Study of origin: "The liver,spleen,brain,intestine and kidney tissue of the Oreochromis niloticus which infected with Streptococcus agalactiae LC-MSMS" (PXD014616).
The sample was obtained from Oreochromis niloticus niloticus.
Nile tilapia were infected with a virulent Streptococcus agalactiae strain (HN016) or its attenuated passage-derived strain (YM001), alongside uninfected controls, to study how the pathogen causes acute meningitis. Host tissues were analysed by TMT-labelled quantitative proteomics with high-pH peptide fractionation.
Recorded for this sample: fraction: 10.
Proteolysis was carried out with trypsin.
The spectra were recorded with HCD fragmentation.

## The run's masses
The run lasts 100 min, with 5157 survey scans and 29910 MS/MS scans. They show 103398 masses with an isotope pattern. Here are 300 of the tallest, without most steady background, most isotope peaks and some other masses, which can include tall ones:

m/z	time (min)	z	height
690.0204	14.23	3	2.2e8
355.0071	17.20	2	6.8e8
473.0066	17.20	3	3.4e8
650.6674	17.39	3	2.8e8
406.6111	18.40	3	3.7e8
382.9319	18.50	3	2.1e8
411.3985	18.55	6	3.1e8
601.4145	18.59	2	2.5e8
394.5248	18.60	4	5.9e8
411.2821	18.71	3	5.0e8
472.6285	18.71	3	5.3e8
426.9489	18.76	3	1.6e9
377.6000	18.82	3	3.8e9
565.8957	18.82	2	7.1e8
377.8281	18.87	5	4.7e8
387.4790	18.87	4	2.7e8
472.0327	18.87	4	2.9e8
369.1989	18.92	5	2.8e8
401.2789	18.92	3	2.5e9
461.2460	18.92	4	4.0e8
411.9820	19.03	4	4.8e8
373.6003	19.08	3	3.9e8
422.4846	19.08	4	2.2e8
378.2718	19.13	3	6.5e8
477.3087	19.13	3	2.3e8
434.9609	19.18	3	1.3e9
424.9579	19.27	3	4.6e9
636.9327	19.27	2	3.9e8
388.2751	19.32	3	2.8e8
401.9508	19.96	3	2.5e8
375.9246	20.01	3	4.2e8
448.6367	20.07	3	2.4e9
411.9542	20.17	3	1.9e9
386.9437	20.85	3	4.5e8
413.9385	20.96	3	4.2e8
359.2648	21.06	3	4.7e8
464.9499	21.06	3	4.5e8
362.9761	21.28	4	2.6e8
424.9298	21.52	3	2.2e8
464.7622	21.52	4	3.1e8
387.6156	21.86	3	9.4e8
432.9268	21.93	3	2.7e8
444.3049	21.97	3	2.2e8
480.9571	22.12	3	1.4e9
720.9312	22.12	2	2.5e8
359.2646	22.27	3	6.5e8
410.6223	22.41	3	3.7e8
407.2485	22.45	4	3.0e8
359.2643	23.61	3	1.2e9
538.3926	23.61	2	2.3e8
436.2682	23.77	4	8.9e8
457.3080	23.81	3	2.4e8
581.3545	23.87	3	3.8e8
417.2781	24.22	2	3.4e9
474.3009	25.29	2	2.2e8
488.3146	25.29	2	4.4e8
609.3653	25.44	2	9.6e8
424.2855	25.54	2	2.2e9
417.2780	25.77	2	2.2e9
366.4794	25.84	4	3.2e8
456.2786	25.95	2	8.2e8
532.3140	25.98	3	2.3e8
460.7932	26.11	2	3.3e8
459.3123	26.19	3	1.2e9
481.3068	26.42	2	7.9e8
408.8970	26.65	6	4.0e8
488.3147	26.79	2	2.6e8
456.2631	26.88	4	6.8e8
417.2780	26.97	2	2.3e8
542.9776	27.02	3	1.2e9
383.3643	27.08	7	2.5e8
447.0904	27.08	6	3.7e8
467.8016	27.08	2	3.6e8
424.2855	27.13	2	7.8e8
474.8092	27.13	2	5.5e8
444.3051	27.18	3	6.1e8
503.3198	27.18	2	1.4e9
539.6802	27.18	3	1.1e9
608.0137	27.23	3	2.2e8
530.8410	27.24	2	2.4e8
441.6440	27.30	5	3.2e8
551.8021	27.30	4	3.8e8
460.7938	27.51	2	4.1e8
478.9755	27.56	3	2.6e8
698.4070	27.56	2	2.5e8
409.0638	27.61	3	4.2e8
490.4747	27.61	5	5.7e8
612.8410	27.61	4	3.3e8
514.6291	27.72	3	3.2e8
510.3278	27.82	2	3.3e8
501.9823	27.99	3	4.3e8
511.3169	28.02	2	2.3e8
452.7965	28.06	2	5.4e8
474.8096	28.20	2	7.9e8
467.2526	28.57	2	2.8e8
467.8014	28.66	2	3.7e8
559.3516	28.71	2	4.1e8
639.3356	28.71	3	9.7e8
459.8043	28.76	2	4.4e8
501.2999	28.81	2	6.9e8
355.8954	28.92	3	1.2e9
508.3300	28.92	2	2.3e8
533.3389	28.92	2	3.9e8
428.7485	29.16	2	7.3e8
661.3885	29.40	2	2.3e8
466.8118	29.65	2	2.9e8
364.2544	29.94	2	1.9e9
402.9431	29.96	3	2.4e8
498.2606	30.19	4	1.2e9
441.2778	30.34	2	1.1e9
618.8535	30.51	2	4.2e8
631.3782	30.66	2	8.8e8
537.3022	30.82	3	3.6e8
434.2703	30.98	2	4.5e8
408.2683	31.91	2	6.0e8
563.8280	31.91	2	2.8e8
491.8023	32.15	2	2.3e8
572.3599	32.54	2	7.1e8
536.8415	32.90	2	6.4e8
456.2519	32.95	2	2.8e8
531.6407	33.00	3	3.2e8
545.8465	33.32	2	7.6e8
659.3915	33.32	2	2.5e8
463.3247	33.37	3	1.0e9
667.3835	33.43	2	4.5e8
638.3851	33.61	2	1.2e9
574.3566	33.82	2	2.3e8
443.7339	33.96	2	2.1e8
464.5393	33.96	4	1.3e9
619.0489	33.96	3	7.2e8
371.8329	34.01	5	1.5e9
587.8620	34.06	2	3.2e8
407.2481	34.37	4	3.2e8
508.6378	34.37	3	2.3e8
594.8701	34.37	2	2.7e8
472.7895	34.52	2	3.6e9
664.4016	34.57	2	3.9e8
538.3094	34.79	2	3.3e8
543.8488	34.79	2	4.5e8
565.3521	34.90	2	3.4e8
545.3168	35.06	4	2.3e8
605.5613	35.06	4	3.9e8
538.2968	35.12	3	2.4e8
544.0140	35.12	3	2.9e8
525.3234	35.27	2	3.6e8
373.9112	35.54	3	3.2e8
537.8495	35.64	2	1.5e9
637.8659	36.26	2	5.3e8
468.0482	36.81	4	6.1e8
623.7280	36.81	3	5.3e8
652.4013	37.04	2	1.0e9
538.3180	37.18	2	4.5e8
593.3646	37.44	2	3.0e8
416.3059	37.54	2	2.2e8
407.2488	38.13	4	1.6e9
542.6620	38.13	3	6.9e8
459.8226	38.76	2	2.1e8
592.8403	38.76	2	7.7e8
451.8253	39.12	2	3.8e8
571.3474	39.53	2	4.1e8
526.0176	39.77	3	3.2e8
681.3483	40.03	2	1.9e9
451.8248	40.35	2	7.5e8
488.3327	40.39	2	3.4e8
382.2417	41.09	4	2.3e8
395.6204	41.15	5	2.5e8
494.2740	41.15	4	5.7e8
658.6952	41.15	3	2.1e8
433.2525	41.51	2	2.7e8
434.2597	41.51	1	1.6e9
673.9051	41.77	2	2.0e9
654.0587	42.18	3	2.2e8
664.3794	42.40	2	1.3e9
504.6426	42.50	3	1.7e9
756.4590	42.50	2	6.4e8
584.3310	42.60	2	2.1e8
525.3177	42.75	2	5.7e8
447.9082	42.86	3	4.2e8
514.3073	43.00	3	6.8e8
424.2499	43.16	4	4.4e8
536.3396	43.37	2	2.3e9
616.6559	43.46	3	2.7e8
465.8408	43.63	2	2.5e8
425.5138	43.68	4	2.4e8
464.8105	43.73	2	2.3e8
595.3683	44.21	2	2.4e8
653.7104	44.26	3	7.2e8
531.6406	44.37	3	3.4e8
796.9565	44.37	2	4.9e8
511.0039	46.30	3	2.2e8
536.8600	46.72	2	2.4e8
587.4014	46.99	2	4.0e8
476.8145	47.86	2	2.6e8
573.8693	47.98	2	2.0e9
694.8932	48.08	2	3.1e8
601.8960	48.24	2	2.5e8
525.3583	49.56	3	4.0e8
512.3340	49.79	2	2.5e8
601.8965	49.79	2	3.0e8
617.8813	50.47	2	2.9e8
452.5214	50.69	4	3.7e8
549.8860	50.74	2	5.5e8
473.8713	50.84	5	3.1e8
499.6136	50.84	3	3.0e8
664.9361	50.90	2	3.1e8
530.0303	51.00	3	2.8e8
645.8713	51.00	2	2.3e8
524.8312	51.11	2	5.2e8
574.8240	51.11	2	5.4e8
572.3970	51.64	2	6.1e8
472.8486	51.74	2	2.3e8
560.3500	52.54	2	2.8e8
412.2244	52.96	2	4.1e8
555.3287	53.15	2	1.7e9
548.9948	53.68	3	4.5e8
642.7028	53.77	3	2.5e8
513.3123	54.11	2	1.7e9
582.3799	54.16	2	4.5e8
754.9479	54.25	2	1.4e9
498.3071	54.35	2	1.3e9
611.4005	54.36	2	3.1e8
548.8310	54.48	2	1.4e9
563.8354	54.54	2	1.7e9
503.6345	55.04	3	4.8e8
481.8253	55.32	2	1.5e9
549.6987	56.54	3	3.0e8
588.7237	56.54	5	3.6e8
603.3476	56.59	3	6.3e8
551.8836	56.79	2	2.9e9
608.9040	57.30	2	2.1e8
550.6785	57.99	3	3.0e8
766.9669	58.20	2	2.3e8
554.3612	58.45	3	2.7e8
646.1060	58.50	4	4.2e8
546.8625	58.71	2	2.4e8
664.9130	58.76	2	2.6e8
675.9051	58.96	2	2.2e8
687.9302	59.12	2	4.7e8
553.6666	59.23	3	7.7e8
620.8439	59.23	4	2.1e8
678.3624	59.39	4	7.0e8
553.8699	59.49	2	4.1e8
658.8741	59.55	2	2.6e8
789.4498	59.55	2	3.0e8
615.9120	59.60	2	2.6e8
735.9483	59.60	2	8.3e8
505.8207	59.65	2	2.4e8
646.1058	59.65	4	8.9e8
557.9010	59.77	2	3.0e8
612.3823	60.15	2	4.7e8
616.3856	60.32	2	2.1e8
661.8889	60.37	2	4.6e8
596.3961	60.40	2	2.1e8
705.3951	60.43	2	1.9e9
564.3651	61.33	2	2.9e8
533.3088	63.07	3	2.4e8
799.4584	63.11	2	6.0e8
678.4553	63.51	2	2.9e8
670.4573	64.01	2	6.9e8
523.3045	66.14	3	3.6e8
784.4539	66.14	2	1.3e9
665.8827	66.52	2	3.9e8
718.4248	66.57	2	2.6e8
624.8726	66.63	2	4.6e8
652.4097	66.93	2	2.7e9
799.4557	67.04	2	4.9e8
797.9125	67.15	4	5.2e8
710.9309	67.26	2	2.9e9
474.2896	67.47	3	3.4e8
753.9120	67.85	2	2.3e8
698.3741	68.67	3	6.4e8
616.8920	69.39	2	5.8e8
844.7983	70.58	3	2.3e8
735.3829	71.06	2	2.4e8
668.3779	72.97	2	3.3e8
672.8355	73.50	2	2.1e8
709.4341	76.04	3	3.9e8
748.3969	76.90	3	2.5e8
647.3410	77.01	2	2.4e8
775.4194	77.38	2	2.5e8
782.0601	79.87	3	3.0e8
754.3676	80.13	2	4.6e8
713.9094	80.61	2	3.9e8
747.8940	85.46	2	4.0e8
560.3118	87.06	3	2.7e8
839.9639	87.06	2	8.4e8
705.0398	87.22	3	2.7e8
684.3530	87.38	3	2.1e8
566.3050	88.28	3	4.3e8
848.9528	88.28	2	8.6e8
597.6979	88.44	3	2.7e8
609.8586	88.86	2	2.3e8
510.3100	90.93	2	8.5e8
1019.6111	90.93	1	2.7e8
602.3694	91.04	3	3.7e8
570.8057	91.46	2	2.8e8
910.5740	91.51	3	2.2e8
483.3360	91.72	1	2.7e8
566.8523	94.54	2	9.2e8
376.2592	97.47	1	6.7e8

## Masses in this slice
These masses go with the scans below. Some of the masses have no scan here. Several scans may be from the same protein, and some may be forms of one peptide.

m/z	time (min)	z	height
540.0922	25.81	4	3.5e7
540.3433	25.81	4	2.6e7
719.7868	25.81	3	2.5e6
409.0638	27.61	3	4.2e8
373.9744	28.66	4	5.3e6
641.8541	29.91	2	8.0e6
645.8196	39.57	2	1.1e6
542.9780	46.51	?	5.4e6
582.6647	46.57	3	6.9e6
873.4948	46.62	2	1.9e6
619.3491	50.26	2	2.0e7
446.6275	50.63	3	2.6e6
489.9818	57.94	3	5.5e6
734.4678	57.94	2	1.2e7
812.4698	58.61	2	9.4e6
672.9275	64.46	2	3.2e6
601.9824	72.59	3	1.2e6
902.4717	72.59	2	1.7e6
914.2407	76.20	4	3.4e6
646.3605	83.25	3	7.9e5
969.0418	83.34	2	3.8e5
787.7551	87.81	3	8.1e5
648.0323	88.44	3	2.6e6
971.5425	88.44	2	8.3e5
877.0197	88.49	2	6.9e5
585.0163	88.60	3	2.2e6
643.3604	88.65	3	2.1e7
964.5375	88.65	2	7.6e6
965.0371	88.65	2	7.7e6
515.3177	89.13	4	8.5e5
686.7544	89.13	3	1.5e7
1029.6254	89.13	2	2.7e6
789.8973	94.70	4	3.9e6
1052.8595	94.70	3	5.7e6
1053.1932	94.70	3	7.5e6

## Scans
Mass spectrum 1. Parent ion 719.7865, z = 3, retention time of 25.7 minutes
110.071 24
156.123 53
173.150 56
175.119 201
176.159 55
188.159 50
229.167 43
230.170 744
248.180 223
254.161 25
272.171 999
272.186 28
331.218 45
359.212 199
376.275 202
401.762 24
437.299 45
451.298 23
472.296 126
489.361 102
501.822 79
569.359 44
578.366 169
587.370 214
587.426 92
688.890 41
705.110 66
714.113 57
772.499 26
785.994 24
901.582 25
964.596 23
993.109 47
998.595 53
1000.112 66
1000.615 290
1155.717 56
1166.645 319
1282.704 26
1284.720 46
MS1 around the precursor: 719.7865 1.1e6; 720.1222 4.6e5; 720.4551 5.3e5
Proposed peptide: [TMT6plex]-K[TMT6plex]NTVTPGGK[TMT6plex]PNK[TMT6plex] [99%]
Identified fragments: 230.170 is intact tag; 376.275 is y1; 401.762 is b3++; 451.298 is b4++; 501.822 is b5++; 569.359 is y3-H2O; 578.366 is y7++; 587.370 is y3; 587.426 is b1; 714.113 is precursor-NH3+++; 785.994 is b9++; 901.582 is b4; 1155.717 is y7

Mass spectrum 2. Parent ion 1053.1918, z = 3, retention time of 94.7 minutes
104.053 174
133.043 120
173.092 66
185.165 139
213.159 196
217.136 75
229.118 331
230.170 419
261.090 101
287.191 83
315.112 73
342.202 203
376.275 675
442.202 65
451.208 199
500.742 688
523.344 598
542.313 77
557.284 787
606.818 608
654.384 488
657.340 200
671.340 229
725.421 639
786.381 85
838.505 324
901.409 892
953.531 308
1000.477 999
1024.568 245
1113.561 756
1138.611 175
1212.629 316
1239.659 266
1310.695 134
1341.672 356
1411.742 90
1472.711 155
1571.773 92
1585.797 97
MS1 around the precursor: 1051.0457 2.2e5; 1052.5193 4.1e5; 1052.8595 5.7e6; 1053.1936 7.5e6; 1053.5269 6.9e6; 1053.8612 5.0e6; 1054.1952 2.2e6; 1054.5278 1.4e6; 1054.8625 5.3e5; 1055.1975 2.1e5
Proposed peptide: [TMT6plex]-GPGTDEDVLVEMLC[Carbamidomethyl]TATNADIAMFK[TMT6plex] at M+1 [99%]
Identified fragments: 104.053 is immonium M; 133.043 is immonium C(cam); 173.092 is TA internal; 185.165 is VL-CO internal; 213.159 is VL internal; 229.118 is VE internal; 230.170 is intact tag; 261.090 is EM internal; 287.191 is b1; 342.202 is LVE internal; 376.275 is y1; 523.344 is y2; 542.313 is b4; 654.384 is y3; 657.340 is b5; 725.421 is y4; 786.381 is b6; 838.505 is y5; 901.409 is b7; 953.531 is y6; 1000.477 is b8; 1024.568 is y7; 1113.561 is b9; 1138.611 is y8; 1212.629 is b10; 1239.659 is y9; 1310.695 is y10; 1341.672 is b11; 1411.742 is y11; 1472.711 is b12; 1571.773 is y12; 1585.797 is b13

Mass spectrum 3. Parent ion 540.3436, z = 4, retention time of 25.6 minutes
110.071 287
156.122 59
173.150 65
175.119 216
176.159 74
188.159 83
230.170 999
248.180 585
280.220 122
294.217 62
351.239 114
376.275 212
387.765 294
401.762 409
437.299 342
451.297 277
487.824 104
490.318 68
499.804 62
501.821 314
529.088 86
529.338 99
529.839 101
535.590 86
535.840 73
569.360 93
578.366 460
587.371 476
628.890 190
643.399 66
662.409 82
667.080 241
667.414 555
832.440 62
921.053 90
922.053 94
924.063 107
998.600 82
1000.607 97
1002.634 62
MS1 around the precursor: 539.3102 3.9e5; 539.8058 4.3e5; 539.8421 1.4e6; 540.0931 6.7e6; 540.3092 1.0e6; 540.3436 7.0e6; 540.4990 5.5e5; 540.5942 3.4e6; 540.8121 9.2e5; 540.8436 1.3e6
Proposed peptide: [TMT6plex]-K[TMT6plex]NTVTPGGK[TMT6plex]PNK[TMT6plex] at M+1 [99%]
Identified fragments: 230.170 is intact tag; 294.217 is b1++; 351.239 is b2++; 376.275 is y1; 401.762 is b3++; 451.297 is b4++; 490.318 is y2; 501.821 is b5++; 529.839 is y6++; 535.590 is precursor-H2O++++; 535.840 is precursor-NH3++++; 569.360 is y3-H2O; 578.366 is y7++; 587.371 is y3; 628.890 is y8++; 1002.634 is b5

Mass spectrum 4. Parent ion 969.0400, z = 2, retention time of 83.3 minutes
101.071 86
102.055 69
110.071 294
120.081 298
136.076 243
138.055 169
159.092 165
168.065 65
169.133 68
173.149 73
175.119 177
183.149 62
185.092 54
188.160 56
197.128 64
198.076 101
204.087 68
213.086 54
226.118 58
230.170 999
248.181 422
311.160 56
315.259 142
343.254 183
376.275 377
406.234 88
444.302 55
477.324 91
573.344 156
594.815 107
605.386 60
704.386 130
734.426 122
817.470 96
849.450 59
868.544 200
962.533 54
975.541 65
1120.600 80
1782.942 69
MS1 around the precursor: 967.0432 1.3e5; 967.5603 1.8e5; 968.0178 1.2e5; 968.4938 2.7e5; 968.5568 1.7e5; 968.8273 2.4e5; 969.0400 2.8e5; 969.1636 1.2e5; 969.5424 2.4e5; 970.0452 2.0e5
Proposed peptide: [TMT6plex]-ITEMISALDEQTK[TMT6plex] [99%]
Identified fragments: 101.071 is immonium Q; 102.055 is immonium E; 230.170 is intact tag; 315.259 is a1; 343.254 is b1; 376.275 is y1; 444.302 is b2; 477.324 is y2; 573.344 is b3; 605.386 is y3; 704.386 is b4; 734.426 is y4; 817.470 is b5; 849.450 is y5; 962.533 is y6; 975.541 is b7; 1120.600 is y8

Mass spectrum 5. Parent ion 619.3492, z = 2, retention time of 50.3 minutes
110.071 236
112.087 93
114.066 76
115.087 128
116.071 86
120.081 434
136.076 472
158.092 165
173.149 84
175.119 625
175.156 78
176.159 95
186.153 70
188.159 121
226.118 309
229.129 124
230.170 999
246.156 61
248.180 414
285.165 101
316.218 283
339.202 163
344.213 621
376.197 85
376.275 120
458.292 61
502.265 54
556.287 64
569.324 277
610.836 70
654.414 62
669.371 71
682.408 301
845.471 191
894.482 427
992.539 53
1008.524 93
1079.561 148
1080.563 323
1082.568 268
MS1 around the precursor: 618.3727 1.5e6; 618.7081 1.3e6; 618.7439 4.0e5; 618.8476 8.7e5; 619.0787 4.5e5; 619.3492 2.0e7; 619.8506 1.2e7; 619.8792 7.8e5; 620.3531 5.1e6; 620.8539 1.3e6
Proposed peptide: [TMT6plex]-NPQLYFAR [99%]
Identified fragments: 112.087 is immonium R-NH3; 120.081 is immonium F; 136.076 is immonium Y; 158.092 is y1-NH3; 175.119 is y1; 226.118 is PQ internal; 229.129 is y2-NH3; 230.170 is intact tag; 246.156 is y2; 316.218 is a1; 339.202 is PQL internal; 344.213 is b1; 376.197 is y3-NH3; 502.265 is PQLY internal; 556.287 is y4; 569.324 is b3; 610.836 is precursor-NH3++; 654.414 is a4; 669.371 is y5; 682.408 is b4; 845.471 is b5; 894.482 is y7; 992.539 is b6

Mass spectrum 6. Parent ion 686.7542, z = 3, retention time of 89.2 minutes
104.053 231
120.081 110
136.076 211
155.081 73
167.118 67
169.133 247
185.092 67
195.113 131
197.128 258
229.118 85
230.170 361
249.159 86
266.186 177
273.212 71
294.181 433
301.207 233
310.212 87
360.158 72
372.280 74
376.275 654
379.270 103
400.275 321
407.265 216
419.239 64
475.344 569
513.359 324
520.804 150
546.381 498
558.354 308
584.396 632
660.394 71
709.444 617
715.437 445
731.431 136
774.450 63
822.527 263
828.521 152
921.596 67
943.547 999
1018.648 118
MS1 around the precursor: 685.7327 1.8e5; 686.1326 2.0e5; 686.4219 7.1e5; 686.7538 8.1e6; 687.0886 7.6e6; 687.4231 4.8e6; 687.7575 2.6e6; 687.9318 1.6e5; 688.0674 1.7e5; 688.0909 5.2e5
Proposed peptide: [TMT6plex]-AVLAMLDPPVIYAVK[TMT6plex] [99%]
Identified fragments: 104.053 is immonium M; 136.076 is immonium Y; 167.118 is PP-CO internal; 169.133 is PV-CO internal; 195.113 is PP internal; 197.128 is PV internal; 229.118 is LD internal; 230.170 is intact tag; 273.212 is a1; 294.181 is PPV internal; 301.207 is b1; 310.212 is PVI internal; 360.158 is MLD internal; 372.280 is a2; 376.275 is y1; 400.275 is b2; 407.265 is PPVI internal; 475.344 is y2; 513.359 is b3; 546.381 is y3; 558.354 is y8++; 584.396 is b4; 709.444 is y4; 715.437 is b5; 822.527 is y5; 828.521 is b6; 921.596 is y6; 943.547 is b7; 1018.648 is y7

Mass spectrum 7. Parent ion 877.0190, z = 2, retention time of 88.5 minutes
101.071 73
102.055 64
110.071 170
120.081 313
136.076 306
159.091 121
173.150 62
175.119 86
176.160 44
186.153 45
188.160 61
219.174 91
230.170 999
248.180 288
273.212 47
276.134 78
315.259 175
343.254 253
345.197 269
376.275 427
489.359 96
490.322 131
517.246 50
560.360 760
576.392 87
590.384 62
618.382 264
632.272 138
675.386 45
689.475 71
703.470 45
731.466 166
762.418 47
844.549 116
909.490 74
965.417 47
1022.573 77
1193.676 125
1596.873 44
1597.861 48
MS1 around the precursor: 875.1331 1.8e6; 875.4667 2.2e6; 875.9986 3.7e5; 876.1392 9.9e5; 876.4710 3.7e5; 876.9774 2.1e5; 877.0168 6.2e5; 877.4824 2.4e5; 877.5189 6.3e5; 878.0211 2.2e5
Proposed peptide: [TMT6plex]-IFQIIFSDPSK[TMT6plex] [99%]
Identified fragments: 101.071 is immonium Q; 120.081 is immonium F; 230.170 is intact tag; 276.134 is FQ internal; 315.259 is a1; 343.254 is b1; 376.275 is y1; 490.322 is b2; 560.360 is y3; 590.384 is a3; 618.382 is b3; 675.386 is y4; 703.470 is a4; 731.466 is b4; 762.418 is y5; 844.549 is b5; 909.490 is y6; 1022.573 is y7; 1193.676 is b8

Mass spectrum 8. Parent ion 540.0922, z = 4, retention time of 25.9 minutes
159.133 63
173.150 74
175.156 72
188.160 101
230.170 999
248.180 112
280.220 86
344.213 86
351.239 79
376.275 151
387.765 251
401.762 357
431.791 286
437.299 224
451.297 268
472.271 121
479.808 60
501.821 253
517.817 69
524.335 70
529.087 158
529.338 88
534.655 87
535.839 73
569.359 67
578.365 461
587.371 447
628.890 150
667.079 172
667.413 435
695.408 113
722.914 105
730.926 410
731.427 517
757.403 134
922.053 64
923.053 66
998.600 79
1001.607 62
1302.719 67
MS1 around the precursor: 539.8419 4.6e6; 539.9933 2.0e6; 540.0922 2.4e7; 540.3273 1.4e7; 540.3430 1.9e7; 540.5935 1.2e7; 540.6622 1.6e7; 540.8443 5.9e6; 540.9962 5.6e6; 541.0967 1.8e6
The same neutral mass as scan 1, in a different charge state and at about the same time. Shared peaks include scan 1's b3++, b4++, b5++, y1, y3 and y7++.
Proposed peptide: [TMT6plex]-K[TMT6plex]NTVTPGGK[TMT6plex]PNK[TMT6plex] [99%]
Identified fragments: 230.170 is intact tag; 351.239 is b2++; 376.275 is y1; 401.762 is b3++; 451.297 is b4++; 501.821 is b5++; 524.335 is b9+++; 535.839 is precursor-NH3++++; 569.359 is y3-H2O; 578.365 is y7++; 587.371 is y3; 628.890 is y8++

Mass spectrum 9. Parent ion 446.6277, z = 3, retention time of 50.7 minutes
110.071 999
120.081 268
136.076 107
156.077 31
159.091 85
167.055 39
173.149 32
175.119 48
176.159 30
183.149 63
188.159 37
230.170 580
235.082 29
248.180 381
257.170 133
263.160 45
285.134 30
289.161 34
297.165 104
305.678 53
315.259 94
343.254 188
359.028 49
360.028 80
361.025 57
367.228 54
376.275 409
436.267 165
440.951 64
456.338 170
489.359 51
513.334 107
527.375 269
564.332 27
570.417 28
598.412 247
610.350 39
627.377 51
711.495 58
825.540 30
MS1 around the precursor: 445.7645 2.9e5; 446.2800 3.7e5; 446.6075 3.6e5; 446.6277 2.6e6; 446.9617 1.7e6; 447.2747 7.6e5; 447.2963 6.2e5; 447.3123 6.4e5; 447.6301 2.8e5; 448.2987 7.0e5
Proposed peptide: [TMT6plex]-ILAALNHK[TMT6plex] [99%]
Identified fragments: 110.071 is immonium H; 230.170 is intact tag; 257.170 is y2++; 305.678 is y3-NH3++; 315.259 is a1; 343.254 is b1; 376.275 is y1; 440.951 is precursor-NH3+++; 456.338 is b2; 513.334 is y2; 527.375 is b3; 570.417 is a4; 598.412 is b4; 610.350 is y3-NH3; 627.377 is y3; 711.495 is b5; 825.540 is b6

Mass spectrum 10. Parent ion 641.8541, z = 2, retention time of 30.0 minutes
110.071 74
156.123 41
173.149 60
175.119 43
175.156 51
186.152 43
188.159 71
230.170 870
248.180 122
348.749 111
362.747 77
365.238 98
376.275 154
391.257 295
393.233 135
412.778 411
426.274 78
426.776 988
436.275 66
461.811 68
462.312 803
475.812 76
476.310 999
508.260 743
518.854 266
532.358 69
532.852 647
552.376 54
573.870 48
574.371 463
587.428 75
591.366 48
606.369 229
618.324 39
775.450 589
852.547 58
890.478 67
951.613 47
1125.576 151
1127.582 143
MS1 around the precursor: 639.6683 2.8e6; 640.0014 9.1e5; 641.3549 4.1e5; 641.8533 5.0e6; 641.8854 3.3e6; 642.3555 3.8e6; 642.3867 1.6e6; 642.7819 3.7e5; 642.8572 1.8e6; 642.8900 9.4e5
Proposed peptide: [TMT6plex]-YDPSNTK[TMT6plex] [95%]
Identified fragments: 230.170 is intact tag; 365.238 is a1; 376.275 is y1; 393.233 is b1; 508.260 is b2; 591.366 is y3; 775.450 is y5; 890.478 is y6

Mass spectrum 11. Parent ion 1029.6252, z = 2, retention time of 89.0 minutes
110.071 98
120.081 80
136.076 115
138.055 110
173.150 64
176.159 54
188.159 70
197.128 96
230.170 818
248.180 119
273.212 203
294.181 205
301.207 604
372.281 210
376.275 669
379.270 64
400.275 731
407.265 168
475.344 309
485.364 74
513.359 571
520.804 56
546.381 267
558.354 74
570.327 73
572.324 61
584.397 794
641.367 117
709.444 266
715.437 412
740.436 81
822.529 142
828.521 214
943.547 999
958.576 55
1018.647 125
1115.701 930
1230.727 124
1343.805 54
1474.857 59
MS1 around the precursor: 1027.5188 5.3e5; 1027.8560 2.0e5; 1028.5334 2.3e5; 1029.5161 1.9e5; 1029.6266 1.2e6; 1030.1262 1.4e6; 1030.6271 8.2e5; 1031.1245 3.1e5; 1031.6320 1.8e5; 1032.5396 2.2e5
Same neutral mass as scan 6, in a different charge state and at about the same time. Shared peaks include scan 6's b7, y1, y2, y3, y4, y5, y7 and y8++.
Proposed peptide: [TMT6plex]-AVLAMLDPPVIYAVK[TMT6plex] [99%]
Identified fragments: 136.076 is immonium Y; 197.128 is PV internal; 230.170 is intact tag; 273.212 is a1; 294.181 is PPV internal; 301.207 is b1; 372.281 is a2; 376.275 is y1; 400.275 is b2; 407.265 is PPVI internal; 475.344 is y2; 485.364 is a3; 513.359 is b3; 546.381 is y3; 558.354 is y8++; 570.327 is PPVIY internal; 584.397 is b4; 641.367 is PPVIYA internal; 709.444 is y4; 715.437 is b5; 822.529 is y5; 828.521 is b6; 943.547 is b7; 1018.647 is y7; 1115.701 is y8; 1230.727 is y9; 1343.805 is y10; 1474.857 is y11

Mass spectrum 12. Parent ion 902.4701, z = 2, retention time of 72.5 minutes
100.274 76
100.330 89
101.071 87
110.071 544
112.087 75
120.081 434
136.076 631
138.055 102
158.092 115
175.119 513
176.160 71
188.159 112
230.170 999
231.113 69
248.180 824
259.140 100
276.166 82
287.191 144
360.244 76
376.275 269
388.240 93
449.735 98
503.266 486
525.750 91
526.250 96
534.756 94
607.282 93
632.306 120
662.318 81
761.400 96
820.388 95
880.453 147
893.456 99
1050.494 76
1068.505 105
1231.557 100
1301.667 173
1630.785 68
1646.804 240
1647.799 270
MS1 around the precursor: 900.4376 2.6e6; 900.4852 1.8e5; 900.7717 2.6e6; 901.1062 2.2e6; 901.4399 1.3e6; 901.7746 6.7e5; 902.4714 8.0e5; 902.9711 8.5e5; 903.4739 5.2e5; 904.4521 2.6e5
Proposed peptide: [TMT6plex]-GTDESTFTYILATR [99%]
Identified fragments: 112.087 is immonium R-NH3; 120.081 is immonium F; 136.076 is immonium Y; 158.092 is y1-NH3; 175.119 is y1; 230.170 is intact tag; 259.140 is y2-NH3; 276.166 is y2; 287.191 is b1; 360.244 is a2; 388.240 is b2; 503.266 is b3; 632.306 is b4; 820.388 is b6; 893.456 is precursor-H2O++; 1050.494 is b8-H2O; 1068.505 is b8; 1231.557 is b9; 1301.667 is y11

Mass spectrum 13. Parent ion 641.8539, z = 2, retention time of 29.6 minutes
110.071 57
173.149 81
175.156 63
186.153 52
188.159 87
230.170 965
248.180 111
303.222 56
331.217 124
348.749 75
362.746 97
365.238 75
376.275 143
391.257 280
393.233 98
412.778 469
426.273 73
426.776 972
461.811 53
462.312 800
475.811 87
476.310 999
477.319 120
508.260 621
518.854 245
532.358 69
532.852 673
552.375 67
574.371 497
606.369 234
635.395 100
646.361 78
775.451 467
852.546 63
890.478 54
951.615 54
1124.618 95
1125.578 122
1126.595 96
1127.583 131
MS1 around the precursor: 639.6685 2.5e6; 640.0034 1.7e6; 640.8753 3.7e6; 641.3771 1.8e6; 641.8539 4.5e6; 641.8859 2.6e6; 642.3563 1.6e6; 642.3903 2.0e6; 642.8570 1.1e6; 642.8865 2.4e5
The same precursor as scan 10 and at about the same time. Shared peaks include scan 10's b1, b2, y1, y5 and y6.
Proposed peptide: [TMT6plex]-YDPSNTK[TMT6plex] [95%]
Identified fragments: 230.170 is intact tag; 365.238 is a1; 376.275 is y1; 393.233 is b1; 477.319 is y2; 508.260 is b2; 775.451 is y5; 890.478 is y6

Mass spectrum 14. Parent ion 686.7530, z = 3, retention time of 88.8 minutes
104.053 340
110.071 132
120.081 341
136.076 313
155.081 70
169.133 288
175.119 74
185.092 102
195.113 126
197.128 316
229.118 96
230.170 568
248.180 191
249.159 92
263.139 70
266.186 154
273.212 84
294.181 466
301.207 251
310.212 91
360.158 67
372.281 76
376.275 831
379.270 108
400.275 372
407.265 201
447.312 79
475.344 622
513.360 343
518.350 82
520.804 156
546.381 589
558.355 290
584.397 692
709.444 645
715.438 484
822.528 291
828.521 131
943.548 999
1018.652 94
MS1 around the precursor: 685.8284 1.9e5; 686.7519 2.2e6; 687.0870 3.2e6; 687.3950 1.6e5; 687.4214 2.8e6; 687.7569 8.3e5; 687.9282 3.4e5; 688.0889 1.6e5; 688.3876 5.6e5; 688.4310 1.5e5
Same neutral mass as scan 11, at another charge and at about the same time. Recurring here: scan 11's b7, y1, y2, y3, y4, y5, y7 and y8++.
Proposed peptide: [TMT6plex]-AVLAMLDPPVIYAVK[TMT6plex] [99%]
Identified fragments: 104.053 is immonium M; 136.076 is immonium Y; 169.133 is PV-CO internal; 195.113 is PP internal; 197.128 is PV internal; 229.118 is LD internal; 230.170 is intact tag; 273.212 is a1; 294.181 is PPV internal; 301.207 is b1; 310.212 is PVI internal; 360.158 is MLD internal; 372.281 is a2; 376.275 is y1; 400.275 is b2; 407.265 is PPVI internal; 475.344 is y2; 513.360 is b3; 546.381 is y3; 558.355 is y8++; 584.397 is b4; 709.444 is y4; 715.438 is b5; 822.528 is y5; 828.521 is b6; 943.548 is b7; 1018.652 is y7

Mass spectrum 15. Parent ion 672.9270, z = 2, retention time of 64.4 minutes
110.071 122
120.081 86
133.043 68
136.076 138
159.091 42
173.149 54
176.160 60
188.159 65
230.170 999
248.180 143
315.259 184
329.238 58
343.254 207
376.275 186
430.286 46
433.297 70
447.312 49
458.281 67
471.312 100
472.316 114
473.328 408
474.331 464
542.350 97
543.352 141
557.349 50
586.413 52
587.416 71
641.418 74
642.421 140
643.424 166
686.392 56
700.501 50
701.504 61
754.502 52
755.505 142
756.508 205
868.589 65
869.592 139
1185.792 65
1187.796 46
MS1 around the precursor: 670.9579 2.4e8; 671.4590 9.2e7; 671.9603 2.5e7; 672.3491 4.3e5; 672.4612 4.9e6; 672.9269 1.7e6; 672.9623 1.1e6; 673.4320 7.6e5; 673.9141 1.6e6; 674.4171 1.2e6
Proposed peptide: [TMT6plex]-VEVELLGK[TMT6plex] [90%]
Identified fragments: 230.170 is intact tag; 329.238 is b1; 376.275 is y1; 430.286 is a2; 433.297 is y2; 458.281 is b2; 557.349 is b3; 686.392 is b4

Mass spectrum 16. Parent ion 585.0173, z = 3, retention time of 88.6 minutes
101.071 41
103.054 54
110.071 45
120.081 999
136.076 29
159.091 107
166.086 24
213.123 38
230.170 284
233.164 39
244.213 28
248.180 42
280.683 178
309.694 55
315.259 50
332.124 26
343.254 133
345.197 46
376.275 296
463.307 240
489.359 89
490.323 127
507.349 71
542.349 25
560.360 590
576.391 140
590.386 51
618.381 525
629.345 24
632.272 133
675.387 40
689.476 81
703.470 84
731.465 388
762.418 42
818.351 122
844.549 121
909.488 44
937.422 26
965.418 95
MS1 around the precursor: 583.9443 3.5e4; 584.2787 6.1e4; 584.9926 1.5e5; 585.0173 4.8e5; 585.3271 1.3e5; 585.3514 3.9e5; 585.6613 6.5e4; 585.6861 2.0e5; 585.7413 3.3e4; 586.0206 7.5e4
The same neutral mass as scan 7, in a different charge state and at about the same time. Shared peaks include scan 7's b3, b4, b5, y1, y3, y4, y5 and y6.
Proposed peptide: [TMT6plex]-IFQIIFSDPSK[TMT6plex] [99%]
Identified fragments: 101.071 is immonium Q; 120.081 is immonium F; 230.170 is intact tag; 280.683 is y3++; 315.259 is a1; 343.254 is b1; 376.275 is y1; 463.307 is y2; 490.323 is b2; 542.349 is y3-H2O; 560.360 is y3; 590.386 is a3; 618.381 is b3; 675.387 is y4; 703.470 is a4; 731.465 is b4; 762.418 is y5; 844.549 is b5; 909.488 is y6

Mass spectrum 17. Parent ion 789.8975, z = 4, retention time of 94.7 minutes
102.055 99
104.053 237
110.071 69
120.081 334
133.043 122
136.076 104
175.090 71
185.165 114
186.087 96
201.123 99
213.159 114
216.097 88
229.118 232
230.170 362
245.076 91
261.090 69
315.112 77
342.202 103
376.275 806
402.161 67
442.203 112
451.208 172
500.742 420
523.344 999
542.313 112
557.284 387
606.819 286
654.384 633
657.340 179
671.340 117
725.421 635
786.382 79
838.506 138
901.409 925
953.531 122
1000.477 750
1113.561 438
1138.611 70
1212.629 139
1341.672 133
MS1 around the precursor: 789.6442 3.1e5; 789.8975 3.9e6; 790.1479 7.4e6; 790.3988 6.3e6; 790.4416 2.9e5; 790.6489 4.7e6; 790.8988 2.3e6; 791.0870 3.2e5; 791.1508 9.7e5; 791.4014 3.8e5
Proposed peptide: [TMT6plex]-GPGTDEDVLVEMLC[Carbamidomethyl]TATNADIAMFK[TMT6plex] [99%]
Identified fragments: 102.055 is immonium E; 104.053 is immonium M; 120.081 is immonium F; 133.043 is immonium C(cam); 185.165 is VL-CO internal; 186.087 is NA internal; 201.123 is VE-CO internal; 213.159 is VL internal; 216.097 is TN internal; 229.118 is VE internal; 230.170 is intact tag; 245.076 is DE internal; 261.090 is EM internal; 342.202 is LVE internal; 376.275 is y1; 402.161 is TNAD internal; 523.344 is y2; 542.313 is b4; 654.384 is y3; 657.340 is b5; 725.421 is y4; 786.382 is b6; 838.506 is y5; 901.409 is b7; 953.531 is y6; 1000.477 is b8; 1113.561 is b9; 1138.611 is y8; 1212.629 is b10; 1341.672 is b11

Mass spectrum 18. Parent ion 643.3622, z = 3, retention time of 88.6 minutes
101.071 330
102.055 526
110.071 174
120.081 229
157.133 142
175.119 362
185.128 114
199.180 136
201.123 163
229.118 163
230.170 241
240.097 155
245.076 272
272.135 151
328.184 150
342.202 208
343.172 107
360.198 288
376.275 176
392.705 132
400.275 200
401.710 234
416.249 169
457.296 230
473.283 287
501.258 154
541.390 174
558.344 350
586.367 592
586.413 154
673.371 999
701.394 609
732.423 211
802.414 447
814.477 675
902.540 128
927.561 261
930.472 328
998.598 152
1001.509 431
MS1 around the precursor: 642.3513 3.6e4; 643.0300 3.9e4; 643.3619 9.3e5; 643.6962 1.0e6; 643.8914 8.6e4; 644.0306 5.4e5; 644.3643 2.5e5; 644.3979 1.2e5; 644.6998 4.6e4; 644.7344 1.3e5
Proposed peptide: [TMT6plex]-GLGTDEQAIIDILANR [99%]
Identified fragments: 101.071 is immonium Q; 102.055 is immonium E; 157.133 is AI-CO internal; 175.119 is y1; 185.128 is AI internal; 201.123 is ID-CO internal; 229.118 is ID internal; 230.170 is intact tag; 245.076 is DE internal; 272.135 is y2-NH3; 342.202 is IID internal; 343.172 is y3-NH3; 360.198 is y3; 400.275 is b2; 457.296 is b3; 473.283 is y4; 558.344 is b4; 586.367 is y5; 673.371 is b5; 701.394 is y6; 802.414 is b6; 814.477 is y7; 927.561 is y8; 930.472 is b7; 998.598 is y9; 1001.509 is b8

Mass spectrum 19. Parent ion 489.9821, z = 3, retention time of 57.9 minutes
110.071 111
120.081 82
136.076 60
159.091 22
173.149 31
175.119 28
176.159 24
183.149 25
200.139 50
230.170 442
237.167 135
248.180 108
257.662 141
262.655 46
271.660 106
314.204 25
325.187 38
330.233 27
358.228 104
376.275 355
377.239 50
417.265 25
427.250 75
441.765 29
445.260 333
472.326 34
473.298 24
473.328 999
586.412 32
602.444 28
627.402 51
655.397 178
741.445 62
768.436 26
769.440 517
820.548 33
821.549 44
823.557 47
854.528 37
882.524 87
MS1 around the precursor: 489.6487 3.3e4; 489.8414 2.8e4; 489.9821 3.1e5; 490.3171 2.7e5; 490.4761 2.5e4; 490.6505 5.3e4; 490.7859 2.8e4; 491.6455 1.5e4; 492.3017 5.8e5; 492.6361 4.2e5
Proposed peptide: [TMT6plex]-QSPINIIPK[TMT6plex] [99%]
Identified fragments: 230.170 is intact tag; 237.167 is y2++; 325.187 is PIN internal; 330.233 is a1; 358.228 is b1; 376.275 is y1; 417.265 is a2; 427.250 is b2-H2O; 445.260 is b2; 473.328 is y2; 586.412 is y3; 627.402 is a4; 655.397 is b4; 741.445 is a5; 769.440 is b5; 854.528 is a6; 882.524 is b6

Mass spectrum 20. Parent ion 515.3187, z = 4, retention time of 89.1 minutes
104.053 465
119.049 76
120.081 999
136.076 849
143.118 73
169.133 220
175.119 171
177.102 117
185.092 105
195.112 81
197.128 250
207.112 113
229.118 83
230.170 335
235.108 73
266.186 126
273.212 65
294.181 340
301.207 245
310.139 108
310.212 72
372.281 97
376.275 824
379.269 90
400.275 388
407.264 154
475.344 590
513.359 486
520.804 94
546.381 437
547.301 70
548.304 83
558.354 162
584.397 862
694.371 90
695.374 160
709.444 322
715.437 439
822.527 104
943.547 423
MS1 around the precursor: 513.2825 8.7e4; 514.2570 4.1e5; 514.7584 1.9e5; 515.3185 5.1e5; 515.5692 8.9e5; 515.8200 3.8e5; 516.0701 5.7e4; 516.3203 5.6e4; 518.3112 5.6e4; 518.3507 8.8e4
Same neutral mass as scan 6, in a different charge state and at about the same time. Shared peaks include scan 6's b5, b7, y1, y2, y3, y4, y5 and y8++.
Proposed peptide: [TMT6plex]-AVLAMLDPPVIYAVK[TMT6plex] [99%]
Identified fragments: 104.053 is immonium M; 136.076 is immonium Y; 169.133 is PV-CO internal; 195.112 is PP internal; 197.128 is PV internal; 207.112 is YA-CO internal; 229.118 is LD internal; 230.170 is intact tag; 235.108 is YA internal; 273.212 is a1; 294.181 is PPV internal; 301.207 is b1; 310.139 is DPP internal; 310.212 is PVI internal; 372.281 is a2; 376.275 is y1; 400.275 is b2; 407.264 is PPVI internal; 475.344 is y2; 513.359 is b3; 546.381 is y3; 558.354 is y8++; 584.397 is b4; 709.444 is y4; 715.437 is b5; 822.527 is y5; 943.547 is b7

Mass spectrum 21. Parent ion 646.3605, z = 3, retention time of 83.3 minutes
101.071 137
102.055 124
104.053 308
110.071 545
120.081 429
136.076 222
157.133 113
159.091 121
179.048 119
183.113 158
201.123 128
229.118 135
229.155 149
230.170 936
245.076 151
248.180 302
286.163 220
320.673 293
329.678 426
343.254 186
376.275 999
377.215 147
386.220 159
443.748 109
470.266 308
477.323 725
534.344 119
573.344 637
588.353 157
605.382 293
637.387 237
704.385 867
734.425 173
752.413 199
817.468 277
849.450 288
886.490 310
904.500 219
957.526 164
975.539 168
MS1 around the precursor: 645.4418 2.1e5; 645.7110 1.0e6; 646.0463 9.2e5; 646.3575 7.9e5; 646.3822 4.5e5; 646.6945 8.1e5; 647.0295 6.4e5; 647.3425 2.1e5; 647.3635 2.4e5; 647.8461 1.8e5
The same neutral mass as scan 4, at another charge and at about the same time. The peaks in common include that scan's b4, b5, b7, y1, y2, y3, y4 and y5.
Proposed peptide: [TMT6plex]-ITEMISALDEQTK[TMT6plex] [99%]
Identified fragments: 101.071 is immonium Q; 102.055 is immonium E; 104.053 is immonium M; 183.113 is IS-H2O internal; 201.123 is IS internal; 229.118 is LD internal; 230.170 is intact tag; 245.076 is DE internal; 343.254 is b1; 376.275 is y1; 477.323 is y2; 573.344 is b3; 588.353 is y3-NH3; 605.382 is y3; 704.385 is b4; 734.425 is y4; 817.468 is b5; 849.450 is y5; 886.490 is b6-H2O; 904.500 is b6; 957.526 is b7-H2O; 975.539 is b7

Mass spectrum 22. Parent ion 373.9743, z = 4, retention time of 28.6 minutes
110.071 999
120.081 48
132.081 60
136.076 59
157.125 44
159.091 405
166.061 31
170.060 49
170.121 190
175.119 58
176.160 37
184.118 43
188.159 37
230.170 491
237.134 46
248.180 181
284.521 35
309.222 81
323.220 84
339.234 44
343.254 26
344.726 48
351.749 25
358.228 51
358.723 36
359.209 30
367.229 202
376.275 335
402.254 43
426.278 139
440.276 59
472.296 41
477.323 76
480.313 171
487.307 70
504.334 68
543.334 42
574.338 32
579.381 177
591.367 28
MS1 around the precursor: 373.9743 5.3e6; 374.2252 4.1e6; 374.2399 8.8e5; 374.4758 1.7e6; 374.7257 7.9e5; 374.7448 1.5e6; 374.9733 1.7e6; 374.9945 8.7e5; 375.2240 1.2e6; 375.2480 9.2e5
Proposed peptide: [TMT6plex]-HLVHWNTK[TMT6plex] [99%]
Identified fragments: 110.071 is immonium H; 159.091 is immonium W; 184.118 is b1++; 230.170 is intact tag; 237.134 is VH internal; 339.234 is a1; 358.723 is b4++; 367.229 is b1; 376.275 is y1; 477.323 is y2; 480.313 is b2; 574.338 is y3-NH3; 579.381 is b3; 591.367 is y3

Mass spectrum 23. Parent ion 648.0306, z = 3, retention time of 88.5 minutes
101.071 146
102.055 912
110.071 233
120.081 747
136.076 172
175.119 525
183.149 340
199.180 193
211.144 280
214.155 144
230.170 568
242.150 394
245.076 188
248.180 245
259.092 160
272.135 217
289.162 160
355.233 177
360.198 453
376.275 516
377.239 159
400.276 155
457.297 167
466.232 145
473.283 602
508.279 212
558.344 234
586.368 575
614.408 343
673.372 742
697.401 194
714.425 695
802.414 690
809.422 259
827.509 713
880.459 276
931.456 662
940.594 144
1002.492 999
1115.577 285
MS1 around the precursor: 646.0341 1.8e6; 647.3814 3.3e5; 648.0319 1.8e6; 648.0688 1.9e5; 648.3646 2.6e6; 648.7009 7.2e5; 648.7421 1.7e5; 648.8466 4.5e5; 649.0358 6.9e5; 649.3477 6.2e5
Proposed peptide: [TMT6plex]-GLGTDEEAIIQILANR [99%]
Identified fragments: 101.071 is immonium Q; 102.055 is immonium E; 175.119 is y1; 214.155 is IQ-CO internal; 230.170 is intact tag; 242.150 is IQ internal; 245.076 is DE internal; 259.092 is EE internal; 272.135 is y2-NH3; 289.162 is y2; 355.233 is IIQ internal; 360.198 is y3; 400.276 is b2; 457.297 is b3; 473.283 is y4; 558.344 is b4; 586.368 is y5; 673.372 is b5; 697.401 is y6-NH3; 714.425 is y6; 802.414 is b6; 827.509 is y7; 931.456 is b7; 940.594 is y8; 1002.492 is b8; 1115.577 is b9

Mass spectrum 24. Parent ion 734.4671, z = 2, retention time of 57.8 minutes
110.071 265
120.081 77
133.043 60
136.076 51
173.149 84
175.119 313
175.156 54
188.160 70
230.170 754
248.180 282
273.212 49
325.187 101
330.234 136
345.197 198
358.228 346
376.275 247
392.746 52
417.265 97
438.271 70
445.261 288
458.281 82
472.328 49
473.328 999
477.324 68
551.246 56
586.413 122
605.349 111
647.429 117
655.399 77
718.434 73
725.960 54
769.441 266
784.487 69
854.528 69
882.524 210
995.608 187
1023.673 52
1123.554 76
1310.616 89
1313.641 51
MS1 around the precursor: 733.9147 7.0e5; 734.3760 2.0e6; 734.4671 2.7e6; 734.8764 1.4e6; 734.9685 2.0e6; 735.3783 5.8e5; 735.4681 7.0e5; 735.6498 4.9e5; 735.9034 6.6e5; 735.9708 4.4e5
Same neutral mass as scan 19, at another charge and at about the same time. Recurring here: scan 19's b1, b2, b4, b5, b6, y1, y2 and y3.
Proposed peptide: [TMT6plex]-QSPINIIPK[TMT6plex] [99%]
Identified fragments: 230.170 is intact tag; 325.187 is PIN internal; 330.234 is a1; 358.228 is b1; 376.275 is y1; 417.265 is a2; 438.271 is PINI internal; 445.261 is b2; 473.328 is y2; 586.413 is y3; 655.399 is b4; 725.960 is precursor-NH3++; 769.441 is b5; 854.528 is a6; 882.524 is b6; 995.608 is b7; 1023.673 is y7

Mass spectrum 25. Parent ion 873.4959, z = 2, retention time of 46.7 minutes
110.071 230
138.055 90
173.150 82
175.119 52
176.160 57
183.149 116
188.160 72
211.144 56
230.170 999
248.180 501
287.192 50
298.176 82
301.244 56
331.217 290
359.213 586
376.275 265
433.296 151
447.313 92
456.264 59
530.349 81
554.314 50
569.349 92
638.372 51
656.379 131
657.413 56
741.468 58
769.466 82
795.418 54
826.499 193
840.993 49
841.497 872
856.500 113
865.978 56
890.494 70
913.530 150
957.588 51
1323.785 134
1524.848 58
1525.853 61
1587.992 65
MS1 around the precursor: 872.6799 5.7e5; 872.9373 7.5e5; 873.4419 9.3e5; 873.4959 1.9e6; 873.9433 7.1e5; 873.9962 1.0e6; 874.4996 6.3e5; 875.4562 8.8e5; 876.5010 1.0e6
Proposed peptide: [TMT6plex]-EPISISPAQM[Oxidation]AK[TMT6plex] [99%]
Identified fragments: 230.170 is intact tag; 298.176 is PIS internal; 331.217 is a1; 359.213 is b1; 376.275 is y1; 447.313 is y2; 456.264 is b2; 530.349 is y3-CH4SO; 569.349 is b3; 638.372 is b4-H2O; 656.379 is b4; 741.468 is a5; 769.466 is b5; 826.499 is y6-CH4SO; 841.497 is precursor-CH4SO++; 856.500 is b6; 890.494 is y6; 913.530 is y7-CH4SO; 1323.785 is y11-CH4SO

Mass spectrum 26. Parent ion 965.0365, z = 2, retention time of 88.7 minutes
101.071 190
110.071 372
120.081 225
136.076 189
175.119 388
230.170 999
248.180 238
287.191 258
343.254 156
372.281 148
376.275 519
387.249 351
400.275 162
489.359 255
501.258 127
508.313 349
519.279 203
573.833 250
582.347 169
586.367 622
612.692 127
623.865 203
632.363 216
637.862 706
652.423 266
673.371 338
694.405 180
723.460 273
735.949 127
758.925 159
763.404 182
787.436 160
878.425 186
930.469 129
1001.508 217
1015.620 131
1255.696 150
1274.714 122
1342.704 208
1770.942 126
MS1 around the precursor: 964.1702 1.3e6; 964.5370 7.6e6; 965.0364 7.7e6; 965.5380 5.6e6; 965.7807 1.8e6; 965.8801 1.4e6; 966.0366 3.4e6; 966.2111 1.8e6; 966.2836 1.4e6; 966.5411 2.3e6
Proposed peptide: [TMT6plex]-GLGTDEQAIIDILANR at M+1 [90%]
Identified fragments: 101.071 is immonium Q; 175.119 is y1; 230.170 is intact tag; 287.191 is b1; 372.281 is a2; 400.275 is b2; 586.367 is y5; 673.371 is b5; 930.469 is b7; 1001.508 is b8; 1255.696 is y11; 1342.704 is b11

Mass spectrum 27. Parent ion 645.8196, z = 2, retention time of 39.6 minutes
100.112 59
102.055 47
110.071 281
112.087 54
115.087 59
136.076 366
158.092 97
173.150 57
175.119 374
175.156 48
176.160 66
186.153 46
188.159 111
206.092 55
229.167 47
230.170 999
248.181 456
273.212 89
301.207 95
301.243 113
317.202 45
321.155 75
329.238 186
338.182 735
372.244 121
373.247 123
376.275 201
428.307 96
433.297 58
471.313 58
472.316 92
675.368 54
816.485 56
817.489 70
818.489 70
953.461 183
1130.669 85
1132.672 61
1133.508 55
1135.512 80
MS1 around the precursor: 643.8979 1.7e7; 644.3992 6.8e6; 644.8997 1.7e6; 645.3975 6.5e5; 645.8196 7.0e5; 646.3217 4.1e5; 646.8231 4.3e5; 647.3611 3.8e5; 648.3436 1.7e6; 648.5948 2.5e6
Proposed peptide: [TMT6plex]-VVC[Carbamidomethyl]SYDYR [85%]
Identified fragments: 112.087 is immonium R-NH3; 136.076 is immonium Y; 158.092 is y1-NH3; 175.119 is y1; 230.170 is intact tag; 301.243 is a1; 321.155 is y2-NH3; 329.238 is b1; 338.182 is y2; 428.307 is b2; 675.368 is b4; 953.461 is b6

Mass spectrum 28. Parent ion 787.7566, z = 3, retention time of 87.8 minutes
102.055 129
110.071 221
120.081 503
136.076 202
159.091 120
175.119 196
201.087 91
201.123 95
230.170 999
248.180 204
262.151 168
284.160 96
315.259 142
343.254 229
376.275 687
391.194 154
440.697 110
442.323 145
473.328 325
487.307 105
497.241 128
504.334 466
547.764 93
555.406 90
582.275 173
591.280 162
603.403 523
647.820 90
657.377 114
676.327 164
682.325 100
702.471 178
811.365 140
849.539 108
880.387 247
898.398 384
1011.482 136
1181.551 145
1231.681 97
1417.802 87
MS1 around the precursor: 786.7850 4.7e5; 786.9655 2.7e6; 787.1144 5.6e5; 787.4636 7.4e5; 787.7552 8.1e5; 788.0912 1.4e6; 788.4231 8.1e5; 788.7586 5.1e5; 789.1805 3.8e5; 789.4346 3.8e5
Proposed peptide: [TMT6plex]-YSSDESITSLAEFVVQK[TMT6plex] [99%]
Identified fragments: 102.055 is immonium E; 120.081 is immonium F; 136.076 is immonium Y; 201.087 is AE internal; 201.123 is SI internal; 230.170 is intact tag; 376.275 is y1; 487.307 is y2-NH3; 504.334 is y2; 603.403 is y3; 682.325 is b4; 702.471 is y4; 811.365 is b5; 849.539 is y5; 880.387 is b6-H2O; 898.398 is b6; 1011.482 is b7; 1181.551 is b9-H2O

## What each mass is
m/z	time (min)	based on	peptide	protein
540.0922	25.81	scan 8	[TMT6plex]-K[TMT6plex]NTVTPGGK[TMT6plex]PNK[TMT6plex]	RPL35A
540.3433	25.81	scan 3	[TMT6plex]-K[TMT6plex]NTVTPGGK[TMT6plex]PNK[TMT6plex] at M+1	RPL35A
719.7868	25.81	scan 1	[TMT6plex]-K[TMT6plex]NTVTPGGK[TMT6plex]PNK[TMT6plex]	RPL35A
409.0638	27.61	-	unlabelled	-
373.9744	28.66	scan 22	[TMT6plex]-HLVHWNTK[TMT6plex]	cahz
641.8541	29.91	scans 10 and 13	[TMT6plex]-YDPSNTK[TMT6plex]	cahz
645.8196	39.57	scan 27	[TMT6plex]-VVC[Carbamidomethyl]SYDYR	DNAJC13
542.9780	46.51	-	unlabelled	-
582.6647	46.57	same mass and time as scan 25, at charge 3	[TMT6plex]-EPISISPAQM[Oxidation]AK[TMT6plex]	cahz
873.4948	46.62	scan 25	[TMT6plex]-EPISISPAQM[Oxidation]AK[TMT6plex]	cahz
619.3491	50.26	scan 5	[TMT6plex]-NPQLYFAR	anxa13
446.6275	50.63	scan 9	[TMT6plex]-ILAALNHK[TMT6plex]	DNAJC13
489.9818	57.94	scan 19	[TMT6plex]-QSPINIIPK[TMT6plex]	cahz
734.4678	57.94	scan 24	[TMT6plex]-QSPINIIPK[TMT6plex]	cahz
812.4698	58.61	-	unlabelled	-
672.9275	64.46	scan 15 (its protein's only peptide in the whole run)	[TMT6plex]-VEVELLGK[TMT6plex]	DMGDH (rests on one peptide)
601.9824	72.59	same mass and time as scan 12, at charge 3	[TMT6plex]-GTDESTFTYILATR	anxa13
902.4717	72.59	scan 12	[TMT6plex]-GTDESTFTYILATR	anxa13
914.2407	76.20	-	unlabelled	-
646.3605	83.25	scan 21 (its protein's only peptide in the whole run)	[TMT6plex]-ITEMISALDEQTK[TMT6plex]	serpina10b (rests on one peptide)
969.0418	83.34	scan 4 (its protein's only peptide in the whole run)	[TMT6plex]-ITEMISALDEQTK[TMT6plex]	serpina10b (rests on one peptide)
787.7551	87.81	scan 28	[TMT6plex]-YSSDESITSLAEFVVQK[TMT6plex]	DNAJC13
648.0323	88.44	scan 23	[TMT6plex]-GLGTDEEAIIQILANR	a variant or close relative of anxa13
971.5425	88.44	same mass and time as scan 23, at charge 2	[TMT6plex]-GLGTDEEAIIQILANR	a variant or close relative of anxa13
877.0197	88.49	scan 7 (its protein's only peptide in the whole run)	[TMT6plex]-IFQIIFSDPSK[TMT6plex]	TXNIP (rests on one peptide)
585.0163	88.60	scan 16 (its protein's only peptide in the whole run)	[TMT6plex]-IFQIIFSDPSK[TMT6plex]	TXNIP (rests on one peptide)
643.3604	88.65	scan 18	[TMT6plex]-GLGTDEQAIIDILANR	anxa13
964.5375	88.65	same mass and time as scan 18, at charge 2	[TMT6plex]-GLGTDEQAIIDILANR	anxa13
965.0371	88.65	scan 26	[TMT6plex]-GLGTDEQAIIDILANR at M+1	anxa13
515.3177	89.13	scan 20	[TMT6plex]-AVLAMLDPPVIYAVK[TMT6plex]	anxa13
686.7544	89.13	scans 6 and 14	[TMT6plex]-AVLAMLDPPVIYAVK[TMT6plex]	anxa13
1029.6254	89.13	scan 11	[TMT6plex]-AVLAMLDPPVIYAVK[TMT6plex]	anxa13
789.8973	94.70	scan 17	[TMT6plex]-GPGTDEDVLVEMLC[Carbamidomethyl]TATNADIAMFK[TMT6plex]	anxa13
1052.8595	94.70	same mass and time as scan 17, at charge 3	[TMT6plex]-GPGTDEDVLVEMLC[Carbamidomethyl]TATNADIAMFK[TMT6plex]	anxa13
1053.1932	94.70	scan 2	[TMT6plex]-GPGTDEDVLVEMLC[Carbamidomethyl]TATNADIAMFK[TMT6plex] at M+1	anxa13

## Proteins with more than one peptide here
- Scans 2, 5, 6, 11, 12, 14, 17, 18, 20, 23 and 26: 6 peptides of Annexin (anxa13, A0A669D3E7) or of its close relatives.
- Scans 9, 27 and 28: 3 peptides of DnaJ heat shock protein family (Hsp40) member C13 (DNAJC13, I3JGB9). These scans cover residues 147-154, 226-242 and 2069-2076 of its 2241 residues.
- Scans 10, 13, 19, 22, 24 and 25: 4 peptides of Carbonic anhydrase (cahz, A0A669DDJ1). These scans cover residues 35-43, 58-64, 142-149 and 236-247 of its 283 residues.